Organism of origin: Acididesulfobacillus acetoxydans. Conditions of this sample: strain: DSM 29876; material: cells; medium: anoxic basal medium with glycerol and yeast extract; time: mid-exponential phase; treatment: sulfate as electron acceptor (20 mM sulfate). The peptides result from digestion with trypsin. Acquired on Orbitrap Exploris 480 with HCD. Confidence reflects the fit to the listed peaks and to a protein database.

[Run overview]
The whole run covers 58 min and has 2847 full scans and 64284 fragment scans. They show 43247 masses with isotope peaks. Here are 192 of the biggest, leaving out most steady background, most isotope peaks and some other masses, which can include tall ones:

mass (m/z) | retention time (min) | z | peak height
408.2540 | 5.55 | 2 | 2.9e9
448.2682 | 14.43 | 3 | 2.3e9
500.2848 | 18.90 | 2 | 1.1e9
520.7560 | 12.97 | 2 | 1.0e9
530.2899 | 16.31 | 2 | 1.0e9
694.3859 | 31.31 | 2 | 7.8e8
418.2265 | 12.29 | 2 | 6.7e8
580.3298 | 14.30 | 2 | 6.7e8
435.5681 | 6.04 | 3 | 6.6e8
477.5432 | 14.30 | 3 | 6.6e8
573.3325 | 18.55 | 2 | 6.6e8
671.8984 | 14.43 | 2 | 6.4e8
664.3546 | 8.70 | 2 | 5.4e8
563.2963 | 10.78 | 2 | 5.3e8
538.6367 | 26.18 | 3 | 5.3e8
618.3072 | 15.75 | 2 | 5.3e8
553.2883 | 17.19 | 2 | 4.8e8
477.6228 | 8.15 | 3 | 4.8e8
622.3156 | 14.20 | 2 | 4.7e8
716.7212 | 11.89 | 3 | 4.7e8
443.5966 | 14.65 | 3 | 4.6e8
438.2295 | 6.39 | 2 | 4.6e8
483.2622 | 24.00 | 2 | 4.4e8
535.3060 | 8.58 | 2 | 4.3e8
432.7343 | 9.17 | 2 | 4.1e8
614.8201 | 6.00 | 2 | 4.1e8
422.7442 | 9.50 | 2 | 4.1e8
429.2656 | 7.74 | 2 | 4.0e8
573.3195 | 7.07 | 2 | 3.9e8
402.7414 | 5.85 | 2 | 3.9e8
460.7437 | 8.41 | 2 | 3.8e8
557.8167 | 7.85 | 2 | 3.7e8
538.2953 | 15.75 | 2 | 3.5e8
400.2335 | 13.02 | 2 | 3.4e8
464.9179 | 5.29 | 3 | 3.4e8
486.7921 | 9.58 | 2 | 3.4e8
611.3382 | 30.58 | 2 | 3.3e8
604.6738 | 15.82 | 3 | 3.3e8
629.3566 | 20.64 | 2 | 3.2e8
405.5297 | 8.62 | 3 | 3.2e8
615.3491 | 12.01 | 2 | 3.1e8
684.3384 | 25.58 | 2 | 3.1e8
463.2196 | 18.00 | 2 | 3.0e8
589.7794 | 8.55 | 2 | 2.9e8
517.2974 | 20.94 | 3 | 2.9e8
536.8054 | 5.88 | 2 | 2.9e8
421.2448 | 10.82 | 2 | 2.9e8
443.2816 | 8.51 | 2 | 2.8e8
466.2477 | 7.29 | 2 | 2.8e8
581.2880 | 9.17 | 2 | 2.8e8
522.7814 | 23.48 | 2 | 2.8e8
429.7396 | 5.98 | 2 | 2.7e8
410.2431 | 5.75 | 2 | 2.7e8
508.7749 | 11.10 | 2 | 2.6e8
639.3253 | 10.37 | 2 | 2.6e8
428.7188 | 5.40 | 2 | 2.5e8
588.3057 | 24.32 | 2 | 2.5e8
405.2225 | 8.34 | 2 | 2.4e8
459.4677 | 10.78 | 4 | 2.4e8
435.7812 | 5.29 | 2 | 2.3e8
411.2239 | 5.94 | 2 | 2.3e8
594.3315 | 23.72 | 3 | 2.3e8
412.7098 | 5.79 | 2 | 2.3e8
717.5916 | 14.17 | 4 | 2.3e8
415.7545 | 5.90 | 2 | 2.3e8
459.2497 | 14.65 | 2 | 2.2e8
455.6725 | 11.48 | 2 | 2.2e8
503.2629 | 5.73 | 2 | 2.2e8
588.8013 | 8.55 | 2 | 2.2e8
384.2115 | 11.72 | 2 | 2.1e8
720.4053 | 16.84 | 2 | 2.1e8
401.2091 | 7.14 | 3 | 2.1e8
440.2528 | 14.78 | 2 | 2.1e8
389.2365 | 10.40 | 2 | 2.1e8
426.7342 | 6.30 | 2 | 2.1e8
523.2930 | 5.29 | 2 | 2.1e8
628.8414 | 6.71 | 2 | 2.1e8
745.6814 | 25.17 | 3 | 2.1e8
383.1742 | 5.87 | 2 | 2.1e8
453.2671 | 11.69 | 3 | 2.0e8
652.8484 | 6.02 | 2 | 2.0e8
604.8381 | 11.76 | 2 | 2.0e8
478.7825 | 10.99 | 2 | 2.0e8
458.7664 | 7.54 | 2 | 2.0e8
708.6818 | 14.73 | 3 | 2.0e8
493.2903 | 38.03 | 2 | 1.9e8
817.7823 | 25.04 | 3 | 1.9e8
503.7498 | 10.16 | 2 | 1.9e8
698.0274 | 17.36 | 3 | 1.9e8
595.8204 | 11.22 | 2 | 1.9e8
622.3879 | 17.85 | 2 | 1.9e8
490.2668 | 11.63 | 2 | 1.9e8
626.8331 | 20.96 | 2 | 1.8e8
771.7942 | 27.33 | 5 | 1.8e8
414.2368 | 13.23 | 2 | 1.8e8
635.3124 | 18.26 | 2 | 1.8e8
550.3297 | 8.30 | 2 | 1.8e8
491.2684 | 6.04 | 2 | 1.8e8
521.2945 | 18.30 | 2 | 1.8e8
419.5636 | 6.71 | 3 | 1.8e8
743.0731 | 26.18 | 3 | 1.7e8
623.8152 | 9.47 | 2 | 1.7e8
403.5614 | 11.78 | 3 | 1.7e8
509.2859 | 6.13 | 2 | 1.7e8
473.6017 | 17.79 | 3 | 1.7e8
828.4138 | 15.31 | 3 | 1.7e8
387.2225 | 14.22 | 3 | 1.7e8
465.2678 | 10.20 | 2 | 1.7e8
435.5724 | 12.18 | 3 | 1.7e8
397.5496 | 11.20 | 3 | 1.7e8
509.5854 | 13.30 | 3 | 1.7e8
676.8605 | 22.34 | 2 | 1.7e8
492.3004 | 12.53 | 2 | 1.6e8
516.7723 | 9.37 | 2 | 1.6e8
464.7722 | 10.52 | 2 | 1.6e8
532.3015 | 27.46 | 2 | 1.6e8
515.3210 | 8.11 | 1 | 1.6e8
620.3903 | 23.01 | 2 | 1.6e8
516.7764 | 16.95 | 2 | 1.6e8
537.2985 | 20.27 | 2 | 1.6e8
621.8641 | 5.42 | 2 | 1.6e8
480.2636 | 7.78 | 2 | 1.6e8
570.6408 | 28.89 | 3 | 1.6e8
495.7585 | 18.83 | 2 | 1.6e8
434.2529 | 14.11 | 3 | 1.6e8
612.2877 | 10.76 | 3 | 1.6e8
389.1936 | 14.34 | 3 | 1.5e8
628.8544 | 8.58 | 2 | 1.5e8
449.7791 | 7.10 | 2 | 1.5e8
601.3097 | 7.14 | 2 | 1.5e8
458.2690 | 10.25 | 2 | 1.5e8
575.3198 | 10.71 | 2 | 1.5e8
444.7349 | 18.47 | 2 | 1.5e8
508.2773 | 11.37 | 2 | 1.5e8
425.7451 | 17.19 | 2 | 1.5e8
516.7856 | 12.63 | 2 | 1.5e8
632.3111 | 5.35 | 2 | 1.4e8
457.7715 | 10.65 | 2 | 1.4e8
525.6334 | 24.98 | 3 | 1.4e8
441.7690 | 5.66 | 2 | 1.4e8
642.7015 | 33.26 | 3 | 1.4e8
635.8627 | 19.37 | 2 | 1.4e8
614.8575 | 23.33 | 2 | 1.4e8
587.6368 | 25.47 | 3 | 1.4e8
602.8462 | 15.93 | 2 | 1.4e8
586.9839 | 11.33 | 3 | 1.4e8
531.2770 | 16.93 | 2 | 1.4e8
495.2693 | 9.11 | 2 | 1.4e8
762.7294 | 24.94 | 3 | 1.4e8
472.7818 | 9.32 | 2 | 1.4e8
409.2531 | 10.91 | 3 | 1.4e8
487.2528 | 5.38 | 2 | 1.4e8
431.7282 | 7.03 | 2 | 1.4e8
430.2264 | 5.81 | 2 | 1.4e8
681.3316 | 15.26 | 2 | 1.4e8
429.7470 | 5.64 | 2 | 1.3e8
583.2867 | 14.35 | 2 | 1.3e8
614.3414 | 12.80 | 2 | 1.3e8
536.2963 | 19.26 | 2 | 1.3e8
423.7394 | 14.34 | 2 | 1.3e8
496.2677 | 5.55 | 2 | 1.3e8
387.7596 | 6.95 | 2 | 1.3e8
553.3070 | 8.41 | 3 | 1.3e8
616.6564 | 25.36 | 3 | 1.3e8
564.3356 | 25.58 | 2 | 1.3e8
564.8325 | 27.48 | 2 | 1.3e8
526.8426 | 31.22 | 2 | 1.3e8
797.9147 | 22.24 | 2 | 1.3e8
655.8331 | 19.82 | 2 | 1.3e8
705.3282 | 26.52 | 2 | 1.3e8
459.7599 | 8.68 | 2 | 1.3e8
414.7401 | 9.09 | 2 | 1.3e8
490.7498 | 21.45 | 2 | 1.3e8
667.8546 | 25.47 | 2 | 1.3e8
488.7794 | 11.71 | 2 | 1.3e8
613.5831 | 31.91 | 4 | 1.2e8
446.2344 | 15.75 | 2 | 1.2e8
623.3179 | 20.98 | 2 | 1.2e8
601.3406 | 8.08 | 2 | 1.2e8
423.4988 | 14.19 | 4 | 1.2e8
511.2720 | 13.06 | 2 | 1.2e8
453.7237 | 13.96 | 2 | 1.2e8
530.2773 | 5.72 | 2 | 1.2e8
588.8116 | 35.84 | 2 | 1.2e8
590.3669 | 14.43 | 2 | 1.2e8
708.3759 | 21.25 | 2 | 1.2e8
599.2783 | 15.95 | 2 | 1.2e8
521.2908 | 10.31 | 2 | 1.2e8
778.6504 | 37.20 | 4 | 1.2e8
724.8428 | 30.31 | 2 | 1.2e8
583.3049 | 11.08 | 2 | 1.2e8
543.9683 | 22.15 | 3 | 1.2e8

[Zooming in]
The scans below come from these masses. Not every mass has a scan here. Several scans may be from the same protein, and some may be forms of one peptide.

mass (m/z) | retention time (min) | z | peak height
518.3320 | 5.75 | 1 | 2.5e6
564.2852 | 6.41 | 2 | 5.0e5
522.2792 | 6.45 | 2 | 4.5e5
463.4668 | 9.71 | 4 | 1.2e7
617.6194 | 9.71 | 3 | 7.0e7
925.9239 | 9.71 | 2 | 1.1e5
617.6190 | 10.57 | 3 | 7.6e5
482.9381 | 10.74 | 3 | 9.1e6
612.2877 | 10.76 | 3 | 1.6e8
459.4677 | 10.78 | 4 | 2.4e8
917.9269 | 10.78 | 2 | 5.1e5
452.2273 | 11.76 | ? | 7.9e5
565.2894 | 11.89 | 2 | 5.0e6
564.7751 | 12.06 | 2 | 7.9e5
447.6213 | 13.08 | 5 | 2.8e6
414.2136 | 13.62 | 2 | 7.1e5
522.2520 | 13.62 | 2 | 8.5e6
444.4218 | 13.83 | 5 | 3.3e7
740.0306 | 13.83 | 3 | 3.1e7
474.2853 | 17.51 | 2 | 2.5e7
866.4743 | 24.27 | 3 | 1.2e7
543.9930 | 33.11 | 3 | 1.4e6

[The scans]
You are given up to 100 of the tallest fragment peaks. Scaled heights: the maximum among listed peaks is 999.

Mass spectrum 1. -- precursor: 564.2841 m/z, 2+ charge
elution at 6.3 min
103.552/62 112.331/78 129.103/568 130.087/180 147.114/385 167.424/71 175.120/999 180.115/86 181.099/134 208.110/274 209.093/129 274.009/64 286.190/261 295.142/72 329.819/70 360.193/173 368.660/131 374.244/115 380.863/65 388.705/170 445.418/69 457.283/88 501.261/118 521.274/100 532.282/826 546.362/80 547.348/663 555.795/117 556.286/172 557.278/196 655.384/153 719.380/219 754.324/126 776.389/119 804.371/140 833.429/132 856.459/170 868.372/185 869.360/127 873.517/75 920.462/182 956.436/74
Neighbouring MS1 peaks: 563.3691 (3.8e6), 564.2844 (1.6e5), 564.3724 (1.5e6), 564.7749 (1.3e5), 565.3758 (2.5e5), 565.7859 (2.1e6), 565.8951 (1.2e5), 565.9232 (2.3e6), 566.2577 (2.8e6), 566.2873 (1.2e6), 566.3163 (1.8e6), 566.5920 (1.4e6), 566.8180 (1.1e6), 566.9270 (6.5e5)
Best match: QPS[Dehydrated]GGPTM[Oxidation]NIK (prob. 50%)
From: Formate--tetrahydrofolate ligase (fhs, A0A8S0VVP6), if the peptide is right
Peak identities: prec-CH4SO²⁺ = 532.282 | y1-H2O = 129.103 | y1 = 147.114 | b2-H2O = 208.110 | y6 = 719.380 | b9 = 868.372 | y1-NH3 = 130.087 | y6²⁺ = 360.193 | y7²⁺ = 388.705 | y6-CH4SO = 655.384 | b9-CH4SO = 804.371 | y8 = 833.429 | b2-NH3 = 209.093 | b8 = 754.324 | y3 = 374.244 | y4 = 521.274 | y4-CH4SO = 457.283 | b3 = 295.142

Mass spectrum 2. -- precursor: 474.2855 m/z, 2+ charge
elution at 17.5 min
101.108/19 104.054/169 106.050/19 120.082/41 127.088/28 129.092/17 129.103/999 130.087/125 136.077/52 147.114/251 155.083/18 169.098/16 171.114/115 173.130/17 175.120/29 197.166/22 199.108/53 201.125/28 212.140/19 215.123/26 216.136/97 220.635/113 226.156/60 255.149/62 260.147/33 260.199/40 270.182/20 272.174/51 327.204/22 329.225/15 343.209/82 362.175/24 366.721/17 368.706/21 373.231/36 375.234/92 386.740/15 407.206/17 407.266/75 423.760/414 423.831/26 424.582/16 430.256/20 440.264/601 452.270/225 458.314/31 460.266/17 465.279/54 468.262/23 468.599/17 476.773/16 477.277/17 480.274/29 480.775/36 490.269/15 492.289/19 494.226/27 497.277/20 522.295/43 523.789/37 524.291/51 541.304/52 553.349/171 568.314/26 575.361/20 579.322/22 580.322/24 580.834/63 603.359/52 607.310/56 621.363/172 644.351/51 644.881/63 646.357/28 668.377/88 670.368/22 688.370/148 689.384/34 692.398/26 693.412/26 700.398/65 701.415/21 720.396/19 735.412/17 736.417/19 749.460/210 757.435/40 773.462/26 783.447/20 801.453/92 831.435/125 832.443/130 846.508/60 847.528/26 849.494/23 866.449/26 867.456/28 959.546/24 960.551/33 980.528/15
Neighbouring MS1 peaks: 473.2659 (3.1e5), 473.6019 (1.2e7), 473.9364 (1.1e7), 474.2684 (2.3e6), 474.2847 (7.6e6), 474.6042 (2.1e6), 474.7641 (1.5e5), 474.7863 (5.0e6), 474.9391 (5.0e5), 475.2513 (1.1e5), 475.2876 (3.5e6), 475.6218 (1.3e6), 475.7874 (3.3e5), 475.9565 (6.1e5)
Best match: TPKVDFLK (prob. 99%)
From: Formate--tetrahydrofolate ligase (fhs, A0A8S0VVP6)
Peak identities: y1-H2O = 129.103 | y7²⁺ = 423.760 | y1 = 147.114 | y6 = 749.460 | y5 = 621.363 | b6 = 688.370 | y1-NH3 = 130.087 | a2 = 171.114 | y6²⁺ = 375.234 | b7 = 801.453 | y3 = 407.266 | y7 = 846.508 | prec-H2O²⁺ = 465.279 | b2 = 199.108 | y5-H2O = 603.359 | b5 = 541.304 | y4 = 522.295 | immonium F = 120.082 | y2 = 260.199 | a7 = 773.462 | internal-VDF = 362.175 | b3 = 327.204 | b7-H2O = 783.447 | immonium K = 101.108 | y6-NH3²⁺ = 366.721 | internal-KVDF = 490.269
Looks chimeric with: MKISKYDLPAPR, 3+, precursor 473.60. Ions: y1 = 175.120 | b2 = 260.147 | y2 = 272.174 | y3 = 343.209 | b3 = 373.231 | y4 = 440.264 | y5 = 553.349 | y6 = 668.377 | y7 = 831.435 | b7 = 866.449

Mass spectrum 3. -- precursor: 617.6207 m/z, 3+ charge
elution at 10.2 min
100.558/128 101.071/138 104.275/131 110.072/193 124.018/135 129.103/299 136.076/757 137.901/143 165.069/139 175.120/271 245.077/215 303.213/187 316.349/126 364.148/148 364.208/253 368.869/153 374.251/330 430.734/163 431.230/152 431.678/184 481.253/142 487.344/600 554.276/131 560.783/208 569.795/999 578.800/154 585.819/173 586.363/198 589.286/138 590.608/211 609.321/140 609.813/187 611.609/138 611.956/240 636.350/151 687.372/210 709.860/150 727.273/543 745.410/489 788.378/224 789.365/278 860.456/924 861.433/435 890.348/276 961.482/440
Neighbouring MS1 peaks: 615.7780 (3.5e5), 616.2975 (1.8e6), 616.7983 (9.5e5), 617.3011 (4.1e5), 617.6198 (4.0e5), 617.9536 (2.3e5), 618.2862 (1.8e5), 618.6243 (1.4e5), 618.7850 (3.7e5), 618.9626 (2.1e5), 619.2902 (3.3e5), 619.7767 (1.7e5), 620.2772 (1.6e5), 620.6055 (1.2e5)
Best match: M[Oxidation]QHEANYTDEELAKR (prob. 99%)
From: Formate--tetrahydrofolate ligase (fhs, A0A8S0VVP6)
Peak identities: y7 = 860.456 | immonium Y = 136.076 | y4 = 487.344 | b6 = 727.273 | y6 = 745.410 | y8 = 961.482 | y3 = 374.251 | b7 = 890.348 | y1 = 175.120 | y6-H2O²⁺ = 364.208 | y13²⁺ = 788.378 | internal-DE = 245.077 | immonium H = 110.072 | y2 = 303.213 | y7²⁺ = 430.734 | b6²⁺ = 364.148 | y8²⁺ = 481.253 | immonium Q = 101.071 | prec-H2O³⁺ = 611.609 | y9-NH3²⁺ = 554.276

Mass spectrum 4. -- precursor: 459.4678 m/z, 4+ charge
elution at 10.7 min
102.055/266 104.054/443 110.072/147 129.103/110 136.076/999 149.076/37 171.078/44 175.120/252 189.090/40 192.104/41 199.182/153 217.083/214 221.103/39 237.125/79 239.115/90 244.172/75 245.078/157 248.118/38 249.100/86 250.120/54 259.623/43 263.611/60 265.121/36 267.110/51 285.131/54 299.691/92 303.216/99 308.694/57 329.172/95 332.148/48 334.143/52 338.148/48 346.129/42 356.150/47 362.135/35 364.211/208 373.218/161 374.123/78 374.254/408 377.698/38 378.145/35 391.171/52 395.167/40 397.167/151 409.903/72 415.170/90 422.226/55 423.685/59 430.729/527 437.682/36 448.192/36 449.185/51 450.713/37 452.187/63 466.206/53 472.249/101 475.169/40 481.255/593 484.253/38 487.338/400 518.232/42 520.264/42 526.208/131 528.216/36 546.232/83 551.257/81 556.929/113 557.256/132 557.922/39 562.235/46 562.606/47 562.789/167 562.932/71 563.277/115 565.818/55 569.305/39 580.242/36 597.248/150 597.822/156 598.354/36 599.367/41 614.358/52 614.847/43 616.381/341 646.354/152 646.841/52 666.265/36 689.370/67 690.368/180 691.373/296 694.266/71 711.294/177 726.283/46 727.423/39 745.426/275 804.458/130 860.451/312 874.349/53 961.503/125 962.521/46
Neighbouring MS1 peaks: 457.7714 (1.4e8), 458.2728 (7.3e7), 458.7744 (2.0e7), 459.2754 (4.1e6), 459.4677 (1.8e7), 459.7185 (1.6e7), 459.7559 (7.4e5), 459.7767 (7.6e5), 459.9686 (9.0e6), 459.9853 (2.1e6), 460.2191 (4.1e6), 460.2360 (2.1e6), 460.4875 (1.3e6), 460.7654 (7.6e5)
Relative to scan 3, the neutral mass is about 16.00 Da lighter. Shared peaks include scan 3's y2, y3, y4, y6, y7, y7²⁺, y8 and y8²⁺. Shifted by that mass, divided by the ion's charge: scan 3's b6²⁺ to 356.150, b7 to 874.349.
Best match: MQHEANYTDEELAKR (prob. 99%)
From: Formate--tetrahydrofolate ligase (fhs, A0A8S0VVP6)
Peak identities: immonium Y = 136.076 | y8²⁺ = 481.255 | y7²⁺ = 430.729 | immonium M = 104.054 | y3 = 374.254 | y4 = 487.338 | y5 = 616.381 | y7 = 860.451 | y6 = 745.426 | immonium E = 102.055 | y1 = 175.120 | internal-TD = 217.083 | y6-H2O²⁺ = 364.211 | b6 = 711.294 | y9²⁺ = 562.789 | y6²⁺ = 373.218 | internal-DE = 245.078 | b3 = 397.167 | b5 = 597.248 | immonium H = 110.072 | b4 = 526.208 | y8 = 961.503 | y8-H2O²⁺ = 472.249 | y2 = 303.216 | y5-H2O²⁺ = 299.691 | internal-HE-CO = 239.115 | internal-HE-H2O = 249.100 | internal-YT-CO = 237.125 | internal-DEE = 374.123 | y4²⁺ = 244.172 | b6-NH3 = 694.266 | b4²⁺ = 263.611 | y5²⁺ = 308.694 | b7 = 874.349 | internal-QHEA = 466.206 | internal-HE = 267.110 | internal-HEA = 338.148 | b6²⁺ = 356.150 | internal-TDE = 346.129 | internal-QHE = 395.167 | internal-TDEE = 475.169 | internal-TD-CO = 189.090 | y6-H2O = 727.423 | internal-YT = 265.121 | b7²⁺ = 437.682

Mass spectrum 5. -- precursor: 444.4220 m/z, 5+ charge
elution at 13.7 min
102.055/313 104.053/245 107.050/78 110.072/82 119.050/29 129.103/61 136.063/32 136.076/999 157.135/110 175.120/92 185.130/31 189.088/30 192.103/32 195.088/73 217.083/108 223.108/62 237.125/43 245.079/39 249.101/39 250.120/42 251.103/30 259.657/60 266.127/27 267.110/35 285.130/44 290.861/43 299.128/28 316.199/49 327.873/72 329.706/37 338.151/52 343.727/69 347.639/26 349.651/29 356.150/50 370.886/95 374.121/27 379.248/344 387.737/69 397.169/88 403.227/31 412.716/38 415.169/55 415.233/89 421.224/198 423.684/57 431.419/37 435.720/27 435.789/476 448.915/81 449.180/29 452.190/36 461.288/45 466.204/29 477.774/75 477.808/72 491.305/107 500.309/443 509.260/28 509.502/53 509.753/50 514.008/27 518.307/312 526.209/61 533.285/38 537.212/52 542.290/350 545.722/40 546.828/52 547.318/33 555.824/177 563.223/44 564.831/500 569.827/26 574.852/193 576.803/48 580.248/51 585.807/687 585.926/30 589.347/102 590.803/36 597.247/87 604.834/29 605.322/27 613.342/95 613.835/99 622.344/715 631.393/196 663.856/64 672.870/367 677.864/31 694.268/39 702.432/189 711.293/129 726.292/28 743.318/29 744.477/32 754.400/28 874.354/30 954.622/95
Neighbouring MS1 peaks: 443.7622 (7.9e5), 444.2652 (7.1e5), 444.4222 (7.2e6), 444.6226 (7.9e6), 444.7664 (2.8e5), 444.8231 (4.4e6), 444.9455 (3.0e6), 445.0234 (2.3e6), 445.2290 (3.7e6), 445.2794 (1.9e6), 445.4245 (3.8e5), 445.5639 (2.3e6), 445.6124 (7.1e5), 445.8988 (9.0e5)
Compared with scan 4, this peptide measures about 383.23 Da heavier. The peaks in common include scan 4's b3, b4, b5, b6, b6²⁺, b7 and y1. Moved by the same mass, divided by the ion's charge: that scan's y4²⁺ to 435.789 (y7²⁺ here), y5²⁺ to 500.309 (y8²⁺ here), y6²⁺ to 564.831 (y9²⁺ here), y7²⁺ to 622.344 (y10²⁺ here), y8²⁺ to 672.870 (y11²⁺ here).
Best match: MQHEANYTDEELAKRNLR (prob. 99%)
From: Formate--tetrahydrofolate ligase (fhs, A0A8S0VVP6)
Peak identities: immonium Y = 136.076 | y10²⁺ = 622.344 | y9²⁺ = 564.831 | y7²⁺ = 435.789 | y8²⁺ = 500.309 | y11²⁺ = 672.870 | y6²⁺ = 379.248 | immonium E = 102.055 | immonium M = 104.053 | y9-H2O²⁺ = 555.824 | b6 = 711.293 | internal-LA-CO = 157.135 | internal-TD = 217.083 | y8-H2O²⁺ = 491.305 | y10-NH3²⁺ = 613.835 | y10-H2O²⁺ = 613.342 | y1 = 175.120 | y10³⁺ = 415.233 | b3 = 397.169 | b5 = 597.247 | immonium H = 110.072 | y11³⁺ = 448.915 | y5²⁺ = 343.727 | b4 = 526.209 | b9-NH3²⁺ = 537.212 | internal-HEA = 338.151 | b6²⁺ = 356.150 | y7³⁺ = 290.861 | b9²⁺ = 545.722 | internal-HE-H2O = 249.101 | b6-NH3 = 694.268 | internal-DE = 245.079 | internal-HEAN = 452.190 | internal-HE = 267.110 | internal-LA = 185.130 | internal-TD-CO = 189.088 | b7 = 874.354 | internal-QHEA = 466.204 | y12²⁺ = 754.400 | b5²⁺ = 299.128 | internal-DEE = 374.121 | internal-QH = 266.127 | b6-NH3²⁺ = 347.639

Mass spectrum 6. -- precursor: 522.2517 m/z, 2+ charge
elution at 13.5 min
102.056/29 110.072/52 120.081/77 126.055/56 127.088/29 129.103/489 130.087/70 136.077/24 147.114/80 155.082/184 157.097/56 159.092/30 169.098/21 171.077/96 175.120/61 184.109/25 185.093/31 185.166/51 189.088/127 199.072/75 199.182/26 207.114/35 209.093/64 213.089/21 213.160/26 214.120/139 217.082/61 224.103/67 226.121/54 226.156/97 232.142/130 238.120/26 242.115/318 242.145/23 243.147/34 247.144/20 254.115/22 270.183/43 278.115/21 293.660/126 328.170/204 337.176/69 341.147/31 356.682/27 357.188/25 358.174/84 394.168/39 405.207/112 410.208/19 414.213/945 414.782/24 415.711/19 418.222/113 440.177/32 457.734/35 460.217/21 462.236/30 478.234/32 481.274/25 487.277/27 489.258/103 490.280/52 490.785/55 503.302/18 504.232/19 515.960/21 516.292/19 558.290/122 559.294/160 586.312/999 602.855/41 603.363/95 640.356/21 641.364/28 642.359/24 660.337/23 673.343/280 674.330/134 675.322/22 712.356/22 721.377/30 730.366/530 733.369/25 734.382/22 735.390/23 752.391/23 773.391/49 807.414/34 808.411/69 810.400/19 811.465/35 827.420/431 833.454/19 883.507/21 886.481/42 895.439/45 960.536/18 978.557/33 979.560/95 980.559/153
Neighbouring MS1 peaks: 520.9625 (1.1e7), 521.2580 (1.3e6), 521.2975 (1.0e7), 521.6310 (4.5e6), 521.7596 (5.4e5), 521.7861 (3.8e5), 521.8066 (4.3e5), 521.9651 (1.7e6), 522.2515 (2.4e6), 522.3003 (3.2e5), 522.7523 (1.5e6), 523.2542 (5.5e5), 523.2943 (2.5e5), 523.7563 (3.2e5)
Best match: ESPGSPAWGR (prob. 99%)
From: Glycoside hydrolase superfamily (DEACI_1039, A0A8S0XAT9)
Peak identities: y5 = 586.312 | y8²⁺ = 414.213 | y7 = 730.366 | y8 = 827.420 | internal-SPG = 242.115 | y6 = 673.343 | y6-H2O²⁺ = 328.170 | internal-PG = 155.082 | y2 = 232.142 | a2 = 189.088 | y5²⁺ = 293.660 | y3 = 418.222 | y8-H2O²⁺ = 405.207 | y4 = 489.258 | b2-H2O = 199.072 | y6²⁺ = 337.176 | internal-SPG-H2O = 224.103 | b2 = 217.082 | y1 = 175.120 | internal-SP-CO = 157.097 | y9²⁺ = 457.734 | b5-H2O = 440.177 | internal-SP = 185.093 | immonium W = 159.092 | a1 = 102.056 | internal-PG-CO = 127.088 | y7-H2O²⁺ = 356.682 | y7-H2O = 712.356 | internal-PA = 169.098 | y8-NH3 = 810.400 | internal-PGSPA = 410.208
Looks chimeric with: NKDPKPLQHWAVK, 3+, precursor 520.96. Ions: y1 = 147.114 | b2 = 243.147 | b3 = 358.174 | y4 = 503.302 | y5 = 640.356 | y8 = 978.557

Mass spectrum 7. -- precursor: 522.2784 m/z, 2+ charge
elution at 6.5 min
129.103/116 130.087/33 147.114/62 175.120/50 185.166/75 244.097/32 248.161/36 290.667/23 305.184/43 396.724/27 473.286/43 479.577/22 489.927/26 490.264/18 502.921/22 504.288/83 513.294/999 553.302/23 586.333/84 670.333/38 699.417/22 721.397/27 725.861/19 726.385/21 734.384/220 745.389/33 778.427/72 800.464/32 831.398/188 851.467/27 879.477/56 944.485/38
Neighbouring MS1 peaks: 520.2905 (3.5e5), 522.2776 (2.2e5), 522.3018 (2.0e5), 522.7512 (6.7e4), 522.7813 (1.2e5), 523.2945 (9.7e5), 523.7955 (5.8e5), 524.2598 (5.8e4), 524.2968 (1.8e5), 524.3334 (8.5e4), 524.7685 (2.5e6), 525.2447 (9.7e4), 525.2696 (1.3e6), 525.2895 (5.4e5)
Best match: DQTLPDAKR (prob. 60%)
From: Glycoside hydrolase superfamily (DEACI_1039, A0A8S0XAT9), if the peptide is right
Peak identities: y5 = 586.333 | y1 = 175.120 | b2 = 244.097 | y7 = 800.464 | y6 = 699.417

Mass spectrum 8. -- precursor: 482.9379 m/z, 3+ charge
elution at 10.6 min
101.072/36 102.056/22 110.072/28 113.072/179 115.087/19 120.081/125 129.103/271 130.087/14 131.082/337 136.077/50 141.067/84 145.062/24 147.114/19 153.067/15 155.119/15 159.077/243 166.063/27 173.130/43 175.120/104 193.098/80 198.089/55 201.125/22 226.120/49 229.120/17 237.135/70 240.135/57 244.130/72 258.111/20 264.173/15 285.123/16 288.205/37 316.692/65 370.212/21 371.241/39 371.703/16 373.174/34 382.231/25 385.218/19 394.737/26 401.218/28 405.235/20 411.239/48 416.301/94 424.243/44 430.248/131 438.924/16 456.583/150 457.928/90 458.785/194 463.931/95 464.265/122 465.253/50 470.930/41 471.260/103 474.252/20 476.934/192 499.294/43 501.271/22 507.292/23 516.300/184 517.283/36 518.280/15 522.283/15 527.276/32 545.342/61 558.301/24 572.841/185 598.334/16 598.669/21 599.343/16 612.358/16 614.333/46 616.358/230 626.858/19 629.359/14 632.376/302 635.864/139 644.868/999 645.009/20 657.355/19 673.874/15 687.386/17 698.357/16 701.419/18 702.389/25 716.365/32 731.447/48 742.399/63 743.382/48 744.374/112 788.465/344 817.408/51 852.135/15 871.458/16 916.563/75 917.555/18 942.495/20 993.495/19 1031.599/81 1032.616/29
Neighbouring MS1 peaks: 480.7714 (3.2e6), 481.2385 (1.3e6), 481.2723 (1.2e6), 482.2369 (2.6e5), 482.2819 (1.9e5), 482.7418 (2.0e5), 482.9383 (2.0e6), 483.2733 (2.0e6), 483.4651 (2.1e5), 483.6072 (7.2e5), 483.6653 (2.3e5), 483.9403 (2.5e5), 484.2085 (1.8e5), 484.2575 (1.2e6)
Best match: GTGSLDKGVSEKLR (prob. 99%)
From: Membrane af1562 transmembrane (DEACI_0571, A0A8S0WE83)
Peak identities: y12²⁺ = 644.868 | y7 = 788.465 | a2 = 131.082 | y5 = 632.376 | b2 = 159.077 | y11²⁺ = 616.358 | y8²⁺ = 458.785 | prec-H2O³⁺ = 476.934 | y10²⁺ = 572.841 | y9²⁺ = 516.300 | y12-H2O²⁺ = 635.864 | y12³⁺ = 430.248 | y13³⁺ 13C = 464.265 | y1 = 175.120 | y13³⁺ = 463.931 | y3 = 416.301 | b2-H2O = 141.067 | y9 = 1031.599 | y8 = 916.563 | internal-DK = 244.130 | y5²⁺ = 316.692 | y4 = 545.342 | b3-H2O = 198.089 | y11³⁺ = 411.239 | y6 = 731.447 | internal-SL-CO = 173.130 | y2 = 288.205 | internal-GSLD = 373.174 | b8 = 716.365 | y7²⁺ = 394.737 | internal-GS = 145.062 | y9-H2O²⁺ = 507.292 | internal-SL = 201.125 | immonium E = 102.056 | internal-LD = 229.120 | b8-H2O = 698.357 | b4-H2O = 285.123 | y4-H2O²⁺ = 264.173

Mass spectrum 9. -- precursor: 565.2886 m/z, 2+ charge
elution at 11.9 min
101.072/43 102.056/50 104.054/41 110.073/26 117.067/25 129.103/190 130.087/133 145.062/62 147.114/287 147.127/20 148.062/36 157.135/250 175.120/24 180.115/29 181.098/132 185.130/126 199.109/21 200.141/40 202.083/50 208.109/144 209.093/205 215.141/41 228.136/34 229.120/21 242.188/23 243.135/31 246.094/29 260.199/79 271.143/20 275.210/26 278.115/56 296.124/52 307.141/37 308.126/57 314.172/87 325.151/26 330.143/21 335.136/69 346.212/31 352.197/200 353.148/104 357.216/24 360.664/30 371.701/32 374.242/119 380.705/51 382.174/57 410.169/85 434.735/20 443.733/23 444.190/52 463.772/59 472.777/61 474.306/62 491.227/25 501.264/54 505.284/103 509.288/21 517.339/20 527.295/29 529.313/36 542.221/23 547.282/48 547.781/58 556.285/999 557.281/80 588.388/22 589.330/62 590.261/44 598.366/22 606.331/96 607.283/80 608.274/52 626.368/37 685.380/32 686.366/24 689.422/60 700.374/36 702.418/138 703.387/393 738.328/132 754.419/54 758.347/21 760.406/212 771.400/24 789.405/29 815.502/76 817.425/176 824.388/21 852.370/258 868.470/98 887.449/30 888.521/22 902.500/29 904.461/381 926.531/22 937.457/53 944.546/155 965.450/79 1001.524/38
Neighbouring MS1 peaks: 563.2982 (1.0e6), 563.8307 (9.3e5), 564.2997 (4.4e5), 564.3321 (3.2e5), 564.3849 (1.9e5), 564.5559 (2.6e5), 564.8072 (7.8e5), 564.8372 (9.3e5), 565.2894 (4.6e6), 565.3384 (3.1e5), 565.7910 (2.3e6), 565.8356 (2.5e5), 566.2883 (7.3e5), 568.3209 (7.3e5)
Best match: QPSGGPTMNIK (prob. 99%)
From: Formate--tetrahydrofolate ligase (fhs, A0A8S0VVP6)
Peak identities: prec-H2O²⁺ = 556.285 | y6 = 703.387 | y9 = 904.461 | y1 = 147.114 | b9-H2O = 852.370 | y7 = 760.406 | b2-NH3 = 209.093 | y6²⁺ = 352.197 | y1-H2O = 129.103 | y8 = 817.425 | b2-H2O = 208.109 | y1-NH3 = 130.087 | internal-PT-H2O = 181.098 | b8-H2O = 738.328 | y3 = 374.242 | b4-NH3 = 353.148 | y4 = 505.284 | y5 = 606.331 | b5-NH3 = 410.169 | b7-H2O = 607.283 | internal-PTMNI = 557.281 | y2 = 260.199 | b10-H2O = 965.450 | internal-SG = 145.062 | y10²⁺ = 501.264 | internal-PTMN = 444.190 | b7-NH3 = 608.274 | b3-NH3 = 296.124 | y7²⁺ = 380.705 | internal-SGG = 202.083 | a1 = 101.072 | immonium M = 104.054 | internal-NI-CO = 200.141 | y10 = 1001.524 | internal-NI = 228.136 | y7-H2O²⁺ = 371.701 | y6-H2O = 685.380 | internal-MN = 246.094 | internal-SG-CO = 117.067 | y6-NH3 = 686.366 | y3-NH3 = 357.216 | y9-H2O²⁺ = 443.733 | y2-H2O = 242.188 | internal-PT = 199.109
Looks chimeric with: AIEIIDKGAAK, 2+, precursor 564.84. Ions: b2 = 185.130 | b3 = 314.172 | y4 = 346.212 | y5 = 474.306 | y6 = 589.330 | y7 = 702.418 | y8 = 815.502 | y9 = 944.546

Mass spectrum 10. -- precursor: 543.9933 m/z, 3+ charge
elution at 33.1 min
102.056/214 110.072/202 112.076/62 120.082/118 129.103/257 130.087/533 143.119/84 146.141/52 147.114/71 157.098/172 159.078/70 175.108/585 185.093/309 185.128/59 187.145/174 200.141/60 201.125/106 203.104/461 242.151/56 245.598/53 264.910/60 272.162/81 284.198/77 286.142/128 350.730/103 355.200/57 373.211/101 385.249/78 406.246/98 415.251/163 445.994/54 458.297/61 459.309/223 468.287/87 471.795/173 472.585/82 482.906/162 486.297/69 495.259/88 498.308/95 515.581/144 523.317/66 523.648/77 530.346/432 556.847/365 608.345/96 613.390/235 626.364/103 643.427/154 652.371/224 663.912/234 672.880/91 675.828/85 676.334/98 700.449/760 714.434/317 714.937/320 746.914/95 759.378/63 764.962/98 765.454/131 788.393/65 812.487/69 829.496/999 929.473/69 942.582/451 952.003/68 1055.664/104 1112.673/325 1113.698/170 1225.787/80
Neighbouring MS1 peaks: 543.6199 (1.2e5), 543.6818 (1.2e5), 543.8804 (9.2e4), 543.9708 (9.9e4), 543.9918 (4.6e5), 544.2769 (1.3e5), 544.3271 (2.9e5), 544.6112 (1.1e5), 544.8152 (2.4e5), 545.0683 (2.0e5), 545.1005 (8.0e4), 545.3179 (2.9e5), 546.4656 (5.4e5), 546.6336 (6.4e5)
Best match: TTTTLGLIEGLAVRGK (prob. 99%)
From: Formate--tetrahydrofolate ligase (fhs, A0A8S0VVP6)
Peak identities: y8 = 829.496 | y7 = 700.449 | a2 = 175.108 | y1-NH3 = 130.087 | b2 = 203.104 | y9 = 942.582 | y5 = 530.346 | y11²⁺ = 556.847 | y11 = 1112.673 | y14²⁺ 13C = 714.937 | y14²⁺ = 714.434 | b2-H2O = 185.093 | y1-H2O = 129.103 | y12²⁺ = 613.390 | y13²⁺ = 663.912 | y4 = 459.309 | immonium E = 102.056 | y9²⁺ = 471.795 | y8²⁺ = 415.251 | y6 = 643.427 | b3-H2O = 286.142 | y10 = 1055.664 | y7²⁺ = 350.730 | internal-TTLG = 373.211 | y8-H2O²⁺ = 406.246 | y15²⁺ = 764.962 | internal-TLG = 272.162 | y12 = 1225.787 | internal-TLGL = 385.249 | internal-LGL = 284.198 | y1 = 147.114 | internal-LA = 185.128 | internal-GLA = 242.151

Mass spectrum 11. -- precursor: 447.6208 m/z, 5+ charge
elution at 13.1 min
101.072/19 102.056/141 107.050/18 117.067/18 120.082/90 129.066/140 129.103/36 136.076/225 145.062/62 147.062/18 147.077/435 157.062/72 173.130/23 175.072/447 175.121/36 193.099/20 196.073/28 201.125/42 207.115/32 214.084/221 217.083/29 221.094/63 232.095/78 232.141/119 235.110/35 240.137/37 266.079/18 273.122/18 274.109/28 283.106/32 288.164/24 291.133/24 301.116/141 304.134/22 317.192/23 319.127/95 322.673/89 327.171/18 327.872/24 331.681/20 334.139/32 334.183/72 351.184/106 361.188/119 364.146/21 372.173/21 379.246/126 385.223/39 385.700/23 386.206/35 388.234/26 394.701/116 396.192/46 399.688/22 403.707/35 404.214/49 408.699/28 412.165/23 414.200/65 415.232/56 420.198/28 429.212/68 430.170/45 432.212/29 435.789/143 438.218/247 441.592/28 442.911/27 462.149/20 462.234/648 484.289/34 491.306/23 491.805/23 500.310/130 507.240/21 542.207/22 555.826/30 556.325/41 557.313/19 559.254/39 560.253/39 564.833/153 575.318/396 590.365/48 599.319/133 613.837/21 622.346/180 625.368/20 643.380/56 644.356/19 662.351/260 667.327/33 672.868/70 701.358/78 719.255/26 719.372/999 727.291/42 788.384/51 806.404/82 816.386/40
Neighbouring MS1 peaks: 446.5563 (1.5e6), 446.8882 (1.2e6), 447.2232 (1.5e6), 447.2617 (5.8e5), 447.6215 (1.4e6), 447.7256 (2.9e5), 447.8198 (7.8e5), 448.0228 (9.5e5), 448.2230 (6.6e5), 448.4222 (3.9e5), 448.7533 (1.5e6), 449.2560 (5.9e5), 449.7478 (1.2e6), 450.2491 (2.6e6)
Against scan 5, this peptide measures about 15.99 Da heavier. The peaks in common include scan 5's y1, y6²⁺, y7²⁺, y8²⁺, y9²⁺, y10²⁺, y10³⁺ and y11²⁺. Moved by the same mass, divided by the ion's charge: scan 5's b4 to 542.207, b6 to 727.291, b6²⁺ to 364.146.
Best match: M[Oxidation]QHEANYTDEELAKRNLR (prob. 99%)
From: Formate--tetrahydrofolate ligase (fhs, A0A8S0VVP6)
Peak identities: immonium Y = 136.076 | y10²⁺ = 622.346 | y9²⁺ = 564.833 | y7²⁺ = 435.789 | immonium E = 102.056 | y8²⁺ = 500.310 | y6²⁺ = 379.246 | y11²⁺ = 672.868 | y10³⁺ = 415.232 | b6 = 727.291 | y9-NH3²⁺ = 556.325 | y3-NH3 = 385.223 | y1 = 175.121 | y9-H2O²⁺ = 555.826 | y8-H2O²⁺ 13C = 491.805 | y8-H2O²⁺ = 491.306 | b4 = 542.207 | b6²⁺ = 364.146 | y10-NH3²⁺ = 613.837 | immonium Q = 101.072

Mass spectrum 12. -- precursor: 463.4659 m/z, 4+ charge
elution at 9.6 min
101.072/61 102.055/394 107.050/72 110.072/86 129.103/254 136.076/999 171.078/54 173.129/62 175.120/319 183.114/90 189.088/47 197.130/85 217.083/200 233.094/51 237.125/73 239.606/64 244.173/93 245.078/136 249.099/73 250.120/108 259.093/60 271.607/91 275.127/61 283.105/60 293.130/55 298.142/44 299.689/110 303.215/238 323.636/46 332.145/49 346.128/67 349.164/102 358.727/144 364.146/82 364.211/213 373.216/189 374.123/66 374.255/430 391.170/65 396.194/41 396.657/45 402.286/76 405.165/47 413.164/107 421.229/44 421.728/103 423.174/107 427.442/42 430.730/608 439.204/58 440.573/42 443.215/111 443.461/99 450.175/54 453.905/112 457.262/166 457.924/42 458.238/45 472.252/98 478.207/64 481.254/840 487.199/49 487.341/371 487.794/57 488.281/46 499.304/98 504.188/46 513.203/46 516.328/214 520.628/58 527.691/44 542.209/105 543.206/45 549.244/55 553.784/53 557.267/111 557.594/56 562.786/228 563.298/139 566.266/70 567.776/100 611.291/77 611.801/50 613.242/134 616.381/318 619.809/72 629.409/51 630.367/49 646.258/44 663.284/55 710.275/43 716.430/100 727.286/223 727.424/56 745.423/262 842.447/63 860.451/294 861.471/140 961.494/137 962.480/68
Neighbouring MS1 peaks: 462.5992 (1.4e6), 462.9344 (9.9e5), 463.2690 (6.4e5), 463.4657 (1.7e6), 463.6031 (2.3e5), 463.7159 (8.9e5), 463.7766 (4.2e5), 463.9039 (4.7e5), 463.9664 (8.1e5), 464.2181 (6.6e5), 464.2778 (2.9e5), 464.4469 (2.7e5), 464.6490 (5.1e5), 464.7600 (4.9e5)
The same neutral mass as scan 3, at another charge. Recurring here: that scan's y2, y3, y4, y6, y7, y7²⁺, y8 and y8²⁺.
Best match: M[Oxidation]QHEANYTDEELAKR (prob. 99%)
From: Formate--tetrahydrofolate ligase (fhs, A0A8S0VVP6)
Peak identities: immonium Y = 136.076 | y8²⁺ = 481.254 | y7²⁺ = 430.730 | y3 = 374.255 | immonium E = 102.055 | y4 = 487.341 | y1 = 175.120 | y5 = 616.381 | y7 = 860.451 | y6 = 745.423 | y2 = 303.215 | y9²⁺ = 562.786 | b6 = 727.286 | y6-H2O²⁺ = 364.211 | internal-TD = 217.083 | y6²⁺ = 373.216 | y8 = 961.494 | internal-DE = 245.078 | b5 = 613.242 | internal-EELA = 443.215 | y5-H2O²⁺ = 299.689 | b3 = 413.164 | b4 = 542.209 | y7-H2O²⁺ = 421.728 | b3-CH4SO = 349.164 | y8-H2O²⁺ = 472.252 | y4²⁺ = 244.173 | b4²⁺ = 271.607 | immonium H = 110.072 | b6²⁺ = 364.146 | y10-NH3²⁺ = 611.291 | y10²⁺ = 619.809 | internal-TDE = 346.128 | internal-DEE = 374.123 | b4-CH4SO = 478.207 | y7-H2O = 842.447 | immonium Q = 101.072 | internal-EE = 259.093 | b6-CH4SO = 663.284 | b5-CH4SO = 549.244 | y9-H2O²⁺ = 553.784 | b8-H2O²⁺ = 487.199 | internal-TD-CO = 189.088

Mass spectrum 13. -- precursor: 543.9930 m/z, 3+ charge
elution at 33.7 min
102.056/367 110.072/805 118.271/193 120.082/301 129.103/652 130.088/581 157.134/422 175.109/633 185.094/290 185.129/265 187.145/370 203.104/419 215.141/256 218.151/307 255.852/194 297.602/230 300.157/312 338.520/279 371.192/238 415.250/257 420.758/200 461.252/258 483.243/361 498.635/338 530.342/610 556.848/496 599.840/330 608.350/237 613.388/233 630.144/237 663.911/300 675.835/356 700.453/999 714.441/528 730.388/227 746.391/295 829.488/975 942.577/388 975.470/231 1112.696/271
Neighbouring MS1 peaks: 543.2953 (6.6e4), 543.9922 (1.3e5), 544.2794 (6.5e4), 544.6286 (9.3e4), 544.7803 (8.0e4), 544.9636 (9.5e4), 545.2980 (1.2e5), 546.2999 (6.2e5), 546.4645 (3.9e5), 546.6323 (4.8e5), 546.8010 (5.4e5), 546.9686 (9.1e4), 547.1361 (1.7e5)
The same precursor as scan 10. Recurring here: scan 10's y8, y8²⁺, y9, y11, y11²⁺, y12²⁺, y13²⁺ and y14²⁺.
Best match: TTTTLGLIEGLAVRGK (prob. 99%)
From: Formate--tetrahydrofolate ligase (fhs, A0A8S0VVP6)
Peak identities: y7 = 700.453 | y8 = 829.488 | y1-H2O = 129.103 | a2 = 175.109 | y5 = 530.342 | y1-NH3 = 130.088 | y14²⁺ = 714.441 | y11²⁺ = 556.848 | internal-LA-CO = 157.134 | b2 = 203.104 | y9 = 942.577 | internal-TL-CO = 187.145 | immonium E = 102.056 | internal-IEG = 300.157 | y13²⁺ = 663.911 | b2-H2O = 185.094 | y11 = 1112.696 | internal-LA = 185.129 | y8²⁺ = 415.250 | internal-TL = 215.141 | internal-EGLA = 371.192 | y12²⁺ = 613.388

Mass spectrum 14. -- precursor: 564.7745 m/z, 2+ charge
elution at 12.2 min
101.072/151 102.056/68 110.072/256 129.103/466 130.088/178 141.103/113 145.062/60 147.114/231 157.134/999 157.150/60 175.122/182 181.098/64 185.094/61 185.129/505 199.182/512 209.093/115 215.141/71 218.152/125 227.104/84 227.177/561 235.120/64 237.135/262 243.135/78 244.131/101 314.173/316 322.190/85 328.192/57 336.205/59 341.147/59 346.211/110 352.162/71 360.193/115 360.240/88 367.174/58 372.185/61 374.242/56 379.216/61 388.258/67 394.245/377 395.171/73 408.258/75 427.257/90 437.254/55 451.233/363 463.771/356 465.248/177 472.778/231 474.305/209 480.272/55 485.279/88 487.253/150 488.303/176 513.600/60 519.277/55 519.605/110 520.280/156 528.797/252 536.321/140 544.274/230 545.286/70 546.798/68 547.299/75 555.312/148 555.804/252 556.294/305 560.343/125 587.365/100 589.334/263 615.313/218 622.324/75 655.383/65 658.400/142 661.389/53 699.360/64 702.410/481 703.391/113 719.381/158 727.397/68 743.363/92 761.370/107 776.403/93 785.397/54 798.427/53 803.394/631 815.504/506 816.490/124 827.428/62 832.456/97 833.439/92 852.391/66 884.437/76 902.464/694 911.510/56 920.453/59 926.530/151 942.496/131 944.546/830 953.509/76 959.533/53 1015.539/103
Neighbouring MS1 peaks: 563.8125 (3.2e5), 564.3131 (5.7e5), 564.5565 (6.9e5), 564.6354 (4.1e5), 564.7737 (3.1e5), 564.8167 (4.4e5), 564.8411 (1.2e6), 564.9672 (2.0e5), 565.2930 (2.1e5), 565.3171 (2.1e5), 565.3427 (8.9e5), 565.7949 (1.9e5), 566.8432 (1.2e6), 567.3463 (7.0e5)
Best match: [Gln->pyro-Glu]-QPSGGPTM[Oxidation]NIK (prob. 90%)
From: Formate--tetrahydrofolate ligase (fhs, A0A8S0VVP6)
Peak identities: y1-H2O = 129.103 | y1 = 147.114 | y1-NH3 = 130.088 | y6 = 719.381 | immonium Q = 101.072 | y6²⁺ = 360.193 | b2 = 209.093 | y7 = 776.403 | y10-CH4SO = 953.509 | y5 = 622.324 | y6-CH4SO = 655.383 | a2 = 181.098 | y9 = 920.453 | y6-CH4SO²⁺ = 328.192 | y3 = 374.242
Looks chimeric with: AIEIIDKGAAK, 2+, precursor 564.84. Ions: b2 = 185.129 | y2 = 218.152 | b3 = 314.173 | y4 = 346.211 | b4 = 427.257 | y5 = 474.305 | y6 = 589.334 | y8 = 815.504 | y9 = 944.546

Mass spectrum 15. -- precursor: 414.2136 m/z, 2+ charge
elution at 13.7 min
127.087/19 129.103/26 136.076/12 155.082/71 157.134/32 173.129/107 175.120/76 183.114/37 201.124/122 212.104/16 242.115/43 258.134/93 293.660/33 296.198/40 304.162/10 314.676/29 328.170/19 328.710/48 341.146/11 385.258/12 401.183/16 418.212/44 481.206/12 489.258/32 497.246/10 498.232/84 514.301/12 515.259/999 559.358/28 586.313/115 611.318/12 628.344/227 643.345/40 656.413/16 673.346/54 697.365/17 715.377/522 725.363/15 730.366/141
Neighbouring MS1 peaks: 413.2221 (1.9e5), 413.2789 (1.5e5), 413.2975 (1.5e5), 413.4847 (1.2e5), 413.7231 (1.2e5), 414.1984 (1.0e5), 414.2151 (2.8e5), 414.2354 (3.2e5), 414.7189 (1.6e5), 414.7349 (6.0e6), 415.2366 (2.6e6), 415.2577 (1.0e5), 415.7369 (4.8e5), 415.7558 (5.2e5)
Against scan 6, the neutral mass is about 216.08 Da lighter. The two peak together, so the shorter may have broken off the longer in the ion source. Shared peaks include that scan's y1, y4, y5, y5²⁺, y6 and y7.
Best match: PGSPAWGR (prob. 99%)
From: Glycoside hydrolase superfamily (DEACI_1039, A0A8S0XAT9)
Peak identities: y7 = 730.366 | y5 = 586.313 | y1 = 175.120 | b2 = 155.082 | y6 = 673.346 | b3 = 242.115 | y5²⁺ = 293.660 | y4 = 489.258 | y6-H2O²⁺ = 328.170 | a2 = 127.087

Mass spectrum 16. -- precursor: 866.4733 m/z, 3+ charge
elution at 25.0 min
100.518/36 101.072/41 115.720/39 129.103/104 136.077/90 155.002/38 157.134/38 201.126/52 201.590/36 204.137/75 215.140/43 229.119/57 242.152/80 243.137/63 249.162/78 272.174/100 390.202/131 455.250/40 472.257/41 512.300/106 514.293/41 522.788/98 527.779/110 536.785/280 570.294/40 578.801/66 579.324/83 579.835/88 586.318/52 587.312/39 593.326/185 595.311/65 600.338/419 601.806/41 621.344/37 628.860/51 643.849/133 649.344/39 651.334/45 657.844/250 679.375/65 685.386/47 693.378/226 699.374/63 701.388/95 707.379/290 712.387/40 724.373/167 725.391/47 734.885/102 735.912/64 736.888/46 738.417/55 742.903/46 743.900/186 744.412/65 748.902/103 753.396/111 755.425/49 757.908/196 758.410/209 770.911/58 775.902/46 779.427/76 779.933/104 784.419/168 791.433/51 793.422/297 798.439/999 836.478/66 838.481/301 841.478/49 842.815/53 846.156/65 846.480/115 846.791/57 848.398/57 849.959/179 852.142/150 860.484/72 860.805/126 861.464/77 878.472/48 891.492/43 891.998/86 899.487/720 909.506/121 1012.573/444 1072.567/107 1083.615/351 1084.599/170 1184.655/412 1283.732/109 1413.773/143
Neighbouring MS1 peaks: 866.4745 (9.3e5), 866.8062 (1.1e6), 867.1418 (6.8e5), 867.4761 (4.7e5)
Best match: LQNRPDGKYIEVTAITPTPLGEGK (prob. 99%)
From: Formate--tetrahydrofolate ligase (fhs, A0A8S0VVP6)
Peak identities: y8 = 798.439 | y9 = 899.487 | y10 = 1012.573 | y6 = 600.338 | y12 = 1184.655 | y11 = 1083.615 | b14²⁺ = 793.422 | b12²⁺ = 707.379 | b9²⁺ = 536.785 | b11²⁺ = 657.844 | b13²⁺ 13C = 758.410 | b13²⁺ = 757.908 | b10²⁺ = 593.326 | b15²⁺ = 849.959 | b14-H2O²⁺ = 784.419 | b6 = 724.373 | b12 = 1413.773 | y4 = 390.202 | prec-NH3³⁺ = 860.805 | b8 = 909.506 | b9-H2O²⁺ = 527.779 | y13 = 1283.732 | b9 = 1072.567 | b4 = 512.300 | y1-H2O = 129.103 | b13-H2O²⁺ = 748.902 | y7 = 701.388 | immonium Y = 136.077 | b2 = 242.152 | y2 = 204.137 | prec-H2O³⁺ = 860.484 | internal-PTPLGE = 595.311 | y5-H2O²⁺ = 243.137 | internal-EV = 229.119 | internal-VT = 201.126 | internal-IT = 215.140 | b8-H2O = 891.492 | immonium Q = 101.072 | b8²⁺ = 455.250 | b11-NH3²⁺ = 649.344

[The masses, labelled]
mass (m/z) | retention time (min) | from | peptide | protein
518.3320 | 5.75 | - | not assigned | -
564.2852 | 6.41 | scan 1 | QPS[Dehydrated]GGPTM[Oxidation]NIK (uncertain) | fhs, if the peptide is right
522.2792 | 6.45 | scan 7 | DQTLPDAKR (uncertain) | Glycoside hydrolase superfamily (A0A8S0XAT9), if the peptide is right
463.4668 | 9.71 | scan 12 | M[Oxidation]QHEANYTDEELAKR | fhs
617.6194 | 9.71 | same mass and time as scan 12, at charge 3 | M[Oxidation]QHEANYTDEELAKR | fhs
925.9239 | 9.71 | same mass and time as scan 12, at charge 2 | M[Oxidation]QHEANYTDEELAKR | fhs
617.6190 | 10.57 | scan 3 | M[Oxidation]QHEANYTDEELAKR | fhs
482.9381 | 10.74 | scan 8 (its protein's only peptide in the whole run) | GTGSLDKGVSEKLR | Membrane af1562 transmembrane (A0A8S0WE83) (rests on one peptide)
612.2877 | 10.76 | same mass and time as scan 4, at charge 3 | MQHEANYTDEELAKR | fhs
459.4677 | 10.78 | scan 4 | MQHEANYTDEELAKR | fhs
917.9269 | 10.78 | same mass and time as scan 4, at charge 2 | MQHEANYTDEELAKR | fhs
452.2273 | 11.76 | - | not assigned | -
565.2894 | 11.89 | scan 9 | QPSGGPTMNIK | fhs
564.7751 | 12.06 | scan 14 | [Gln->pyro-Glu]-QPSGGPTM[Oxidation]NIK | fhs
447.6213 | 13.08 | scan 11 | M[Oxidation]QHEANYTDEELAKRNLR | fhs
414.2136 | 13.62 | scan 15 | PGSPAWGR | Glycoside hydrolase superfamily (A0A8S0XAT9)
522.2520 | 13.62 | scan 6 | ESPGSPAWGR | Glycoside hydrolase superfamily (A0A8S0XAT9)
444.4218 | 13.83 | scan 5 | MQHEANYTDEELAKRNLR | fhs
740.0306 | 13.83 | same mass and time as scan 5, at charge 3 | MQHEANYTDEELAKRNLR | fhs
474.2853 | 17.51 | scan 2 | TPKVDFLK | fhs
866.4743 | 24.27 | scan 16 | LQNRPDGKYIEVTAITPTPLGEGK | fhs
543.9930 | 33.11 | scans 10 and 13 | TTTTLGLIEGLAVRGK | fhs

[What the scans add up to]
- Scans 2, 3, 4, 5, 9, 10, 11, 12, 13, 14 and 16: 6 peptides of Formate--tetrahydrofolate ligase (fhs, A0A8S0VVP6). These scans cover residues 44-51, 56-95, 103-113 and 156-173 of its 586 residues. Scan 1 may belong here too.
- Scans 6 and 15: 2 peptides of Glycoside hydrolase superfamily (DEACI_1039, A0A8S0XAT9). These scans cover residues 219-228 of its 591 residues. Scan 7 may belong here too.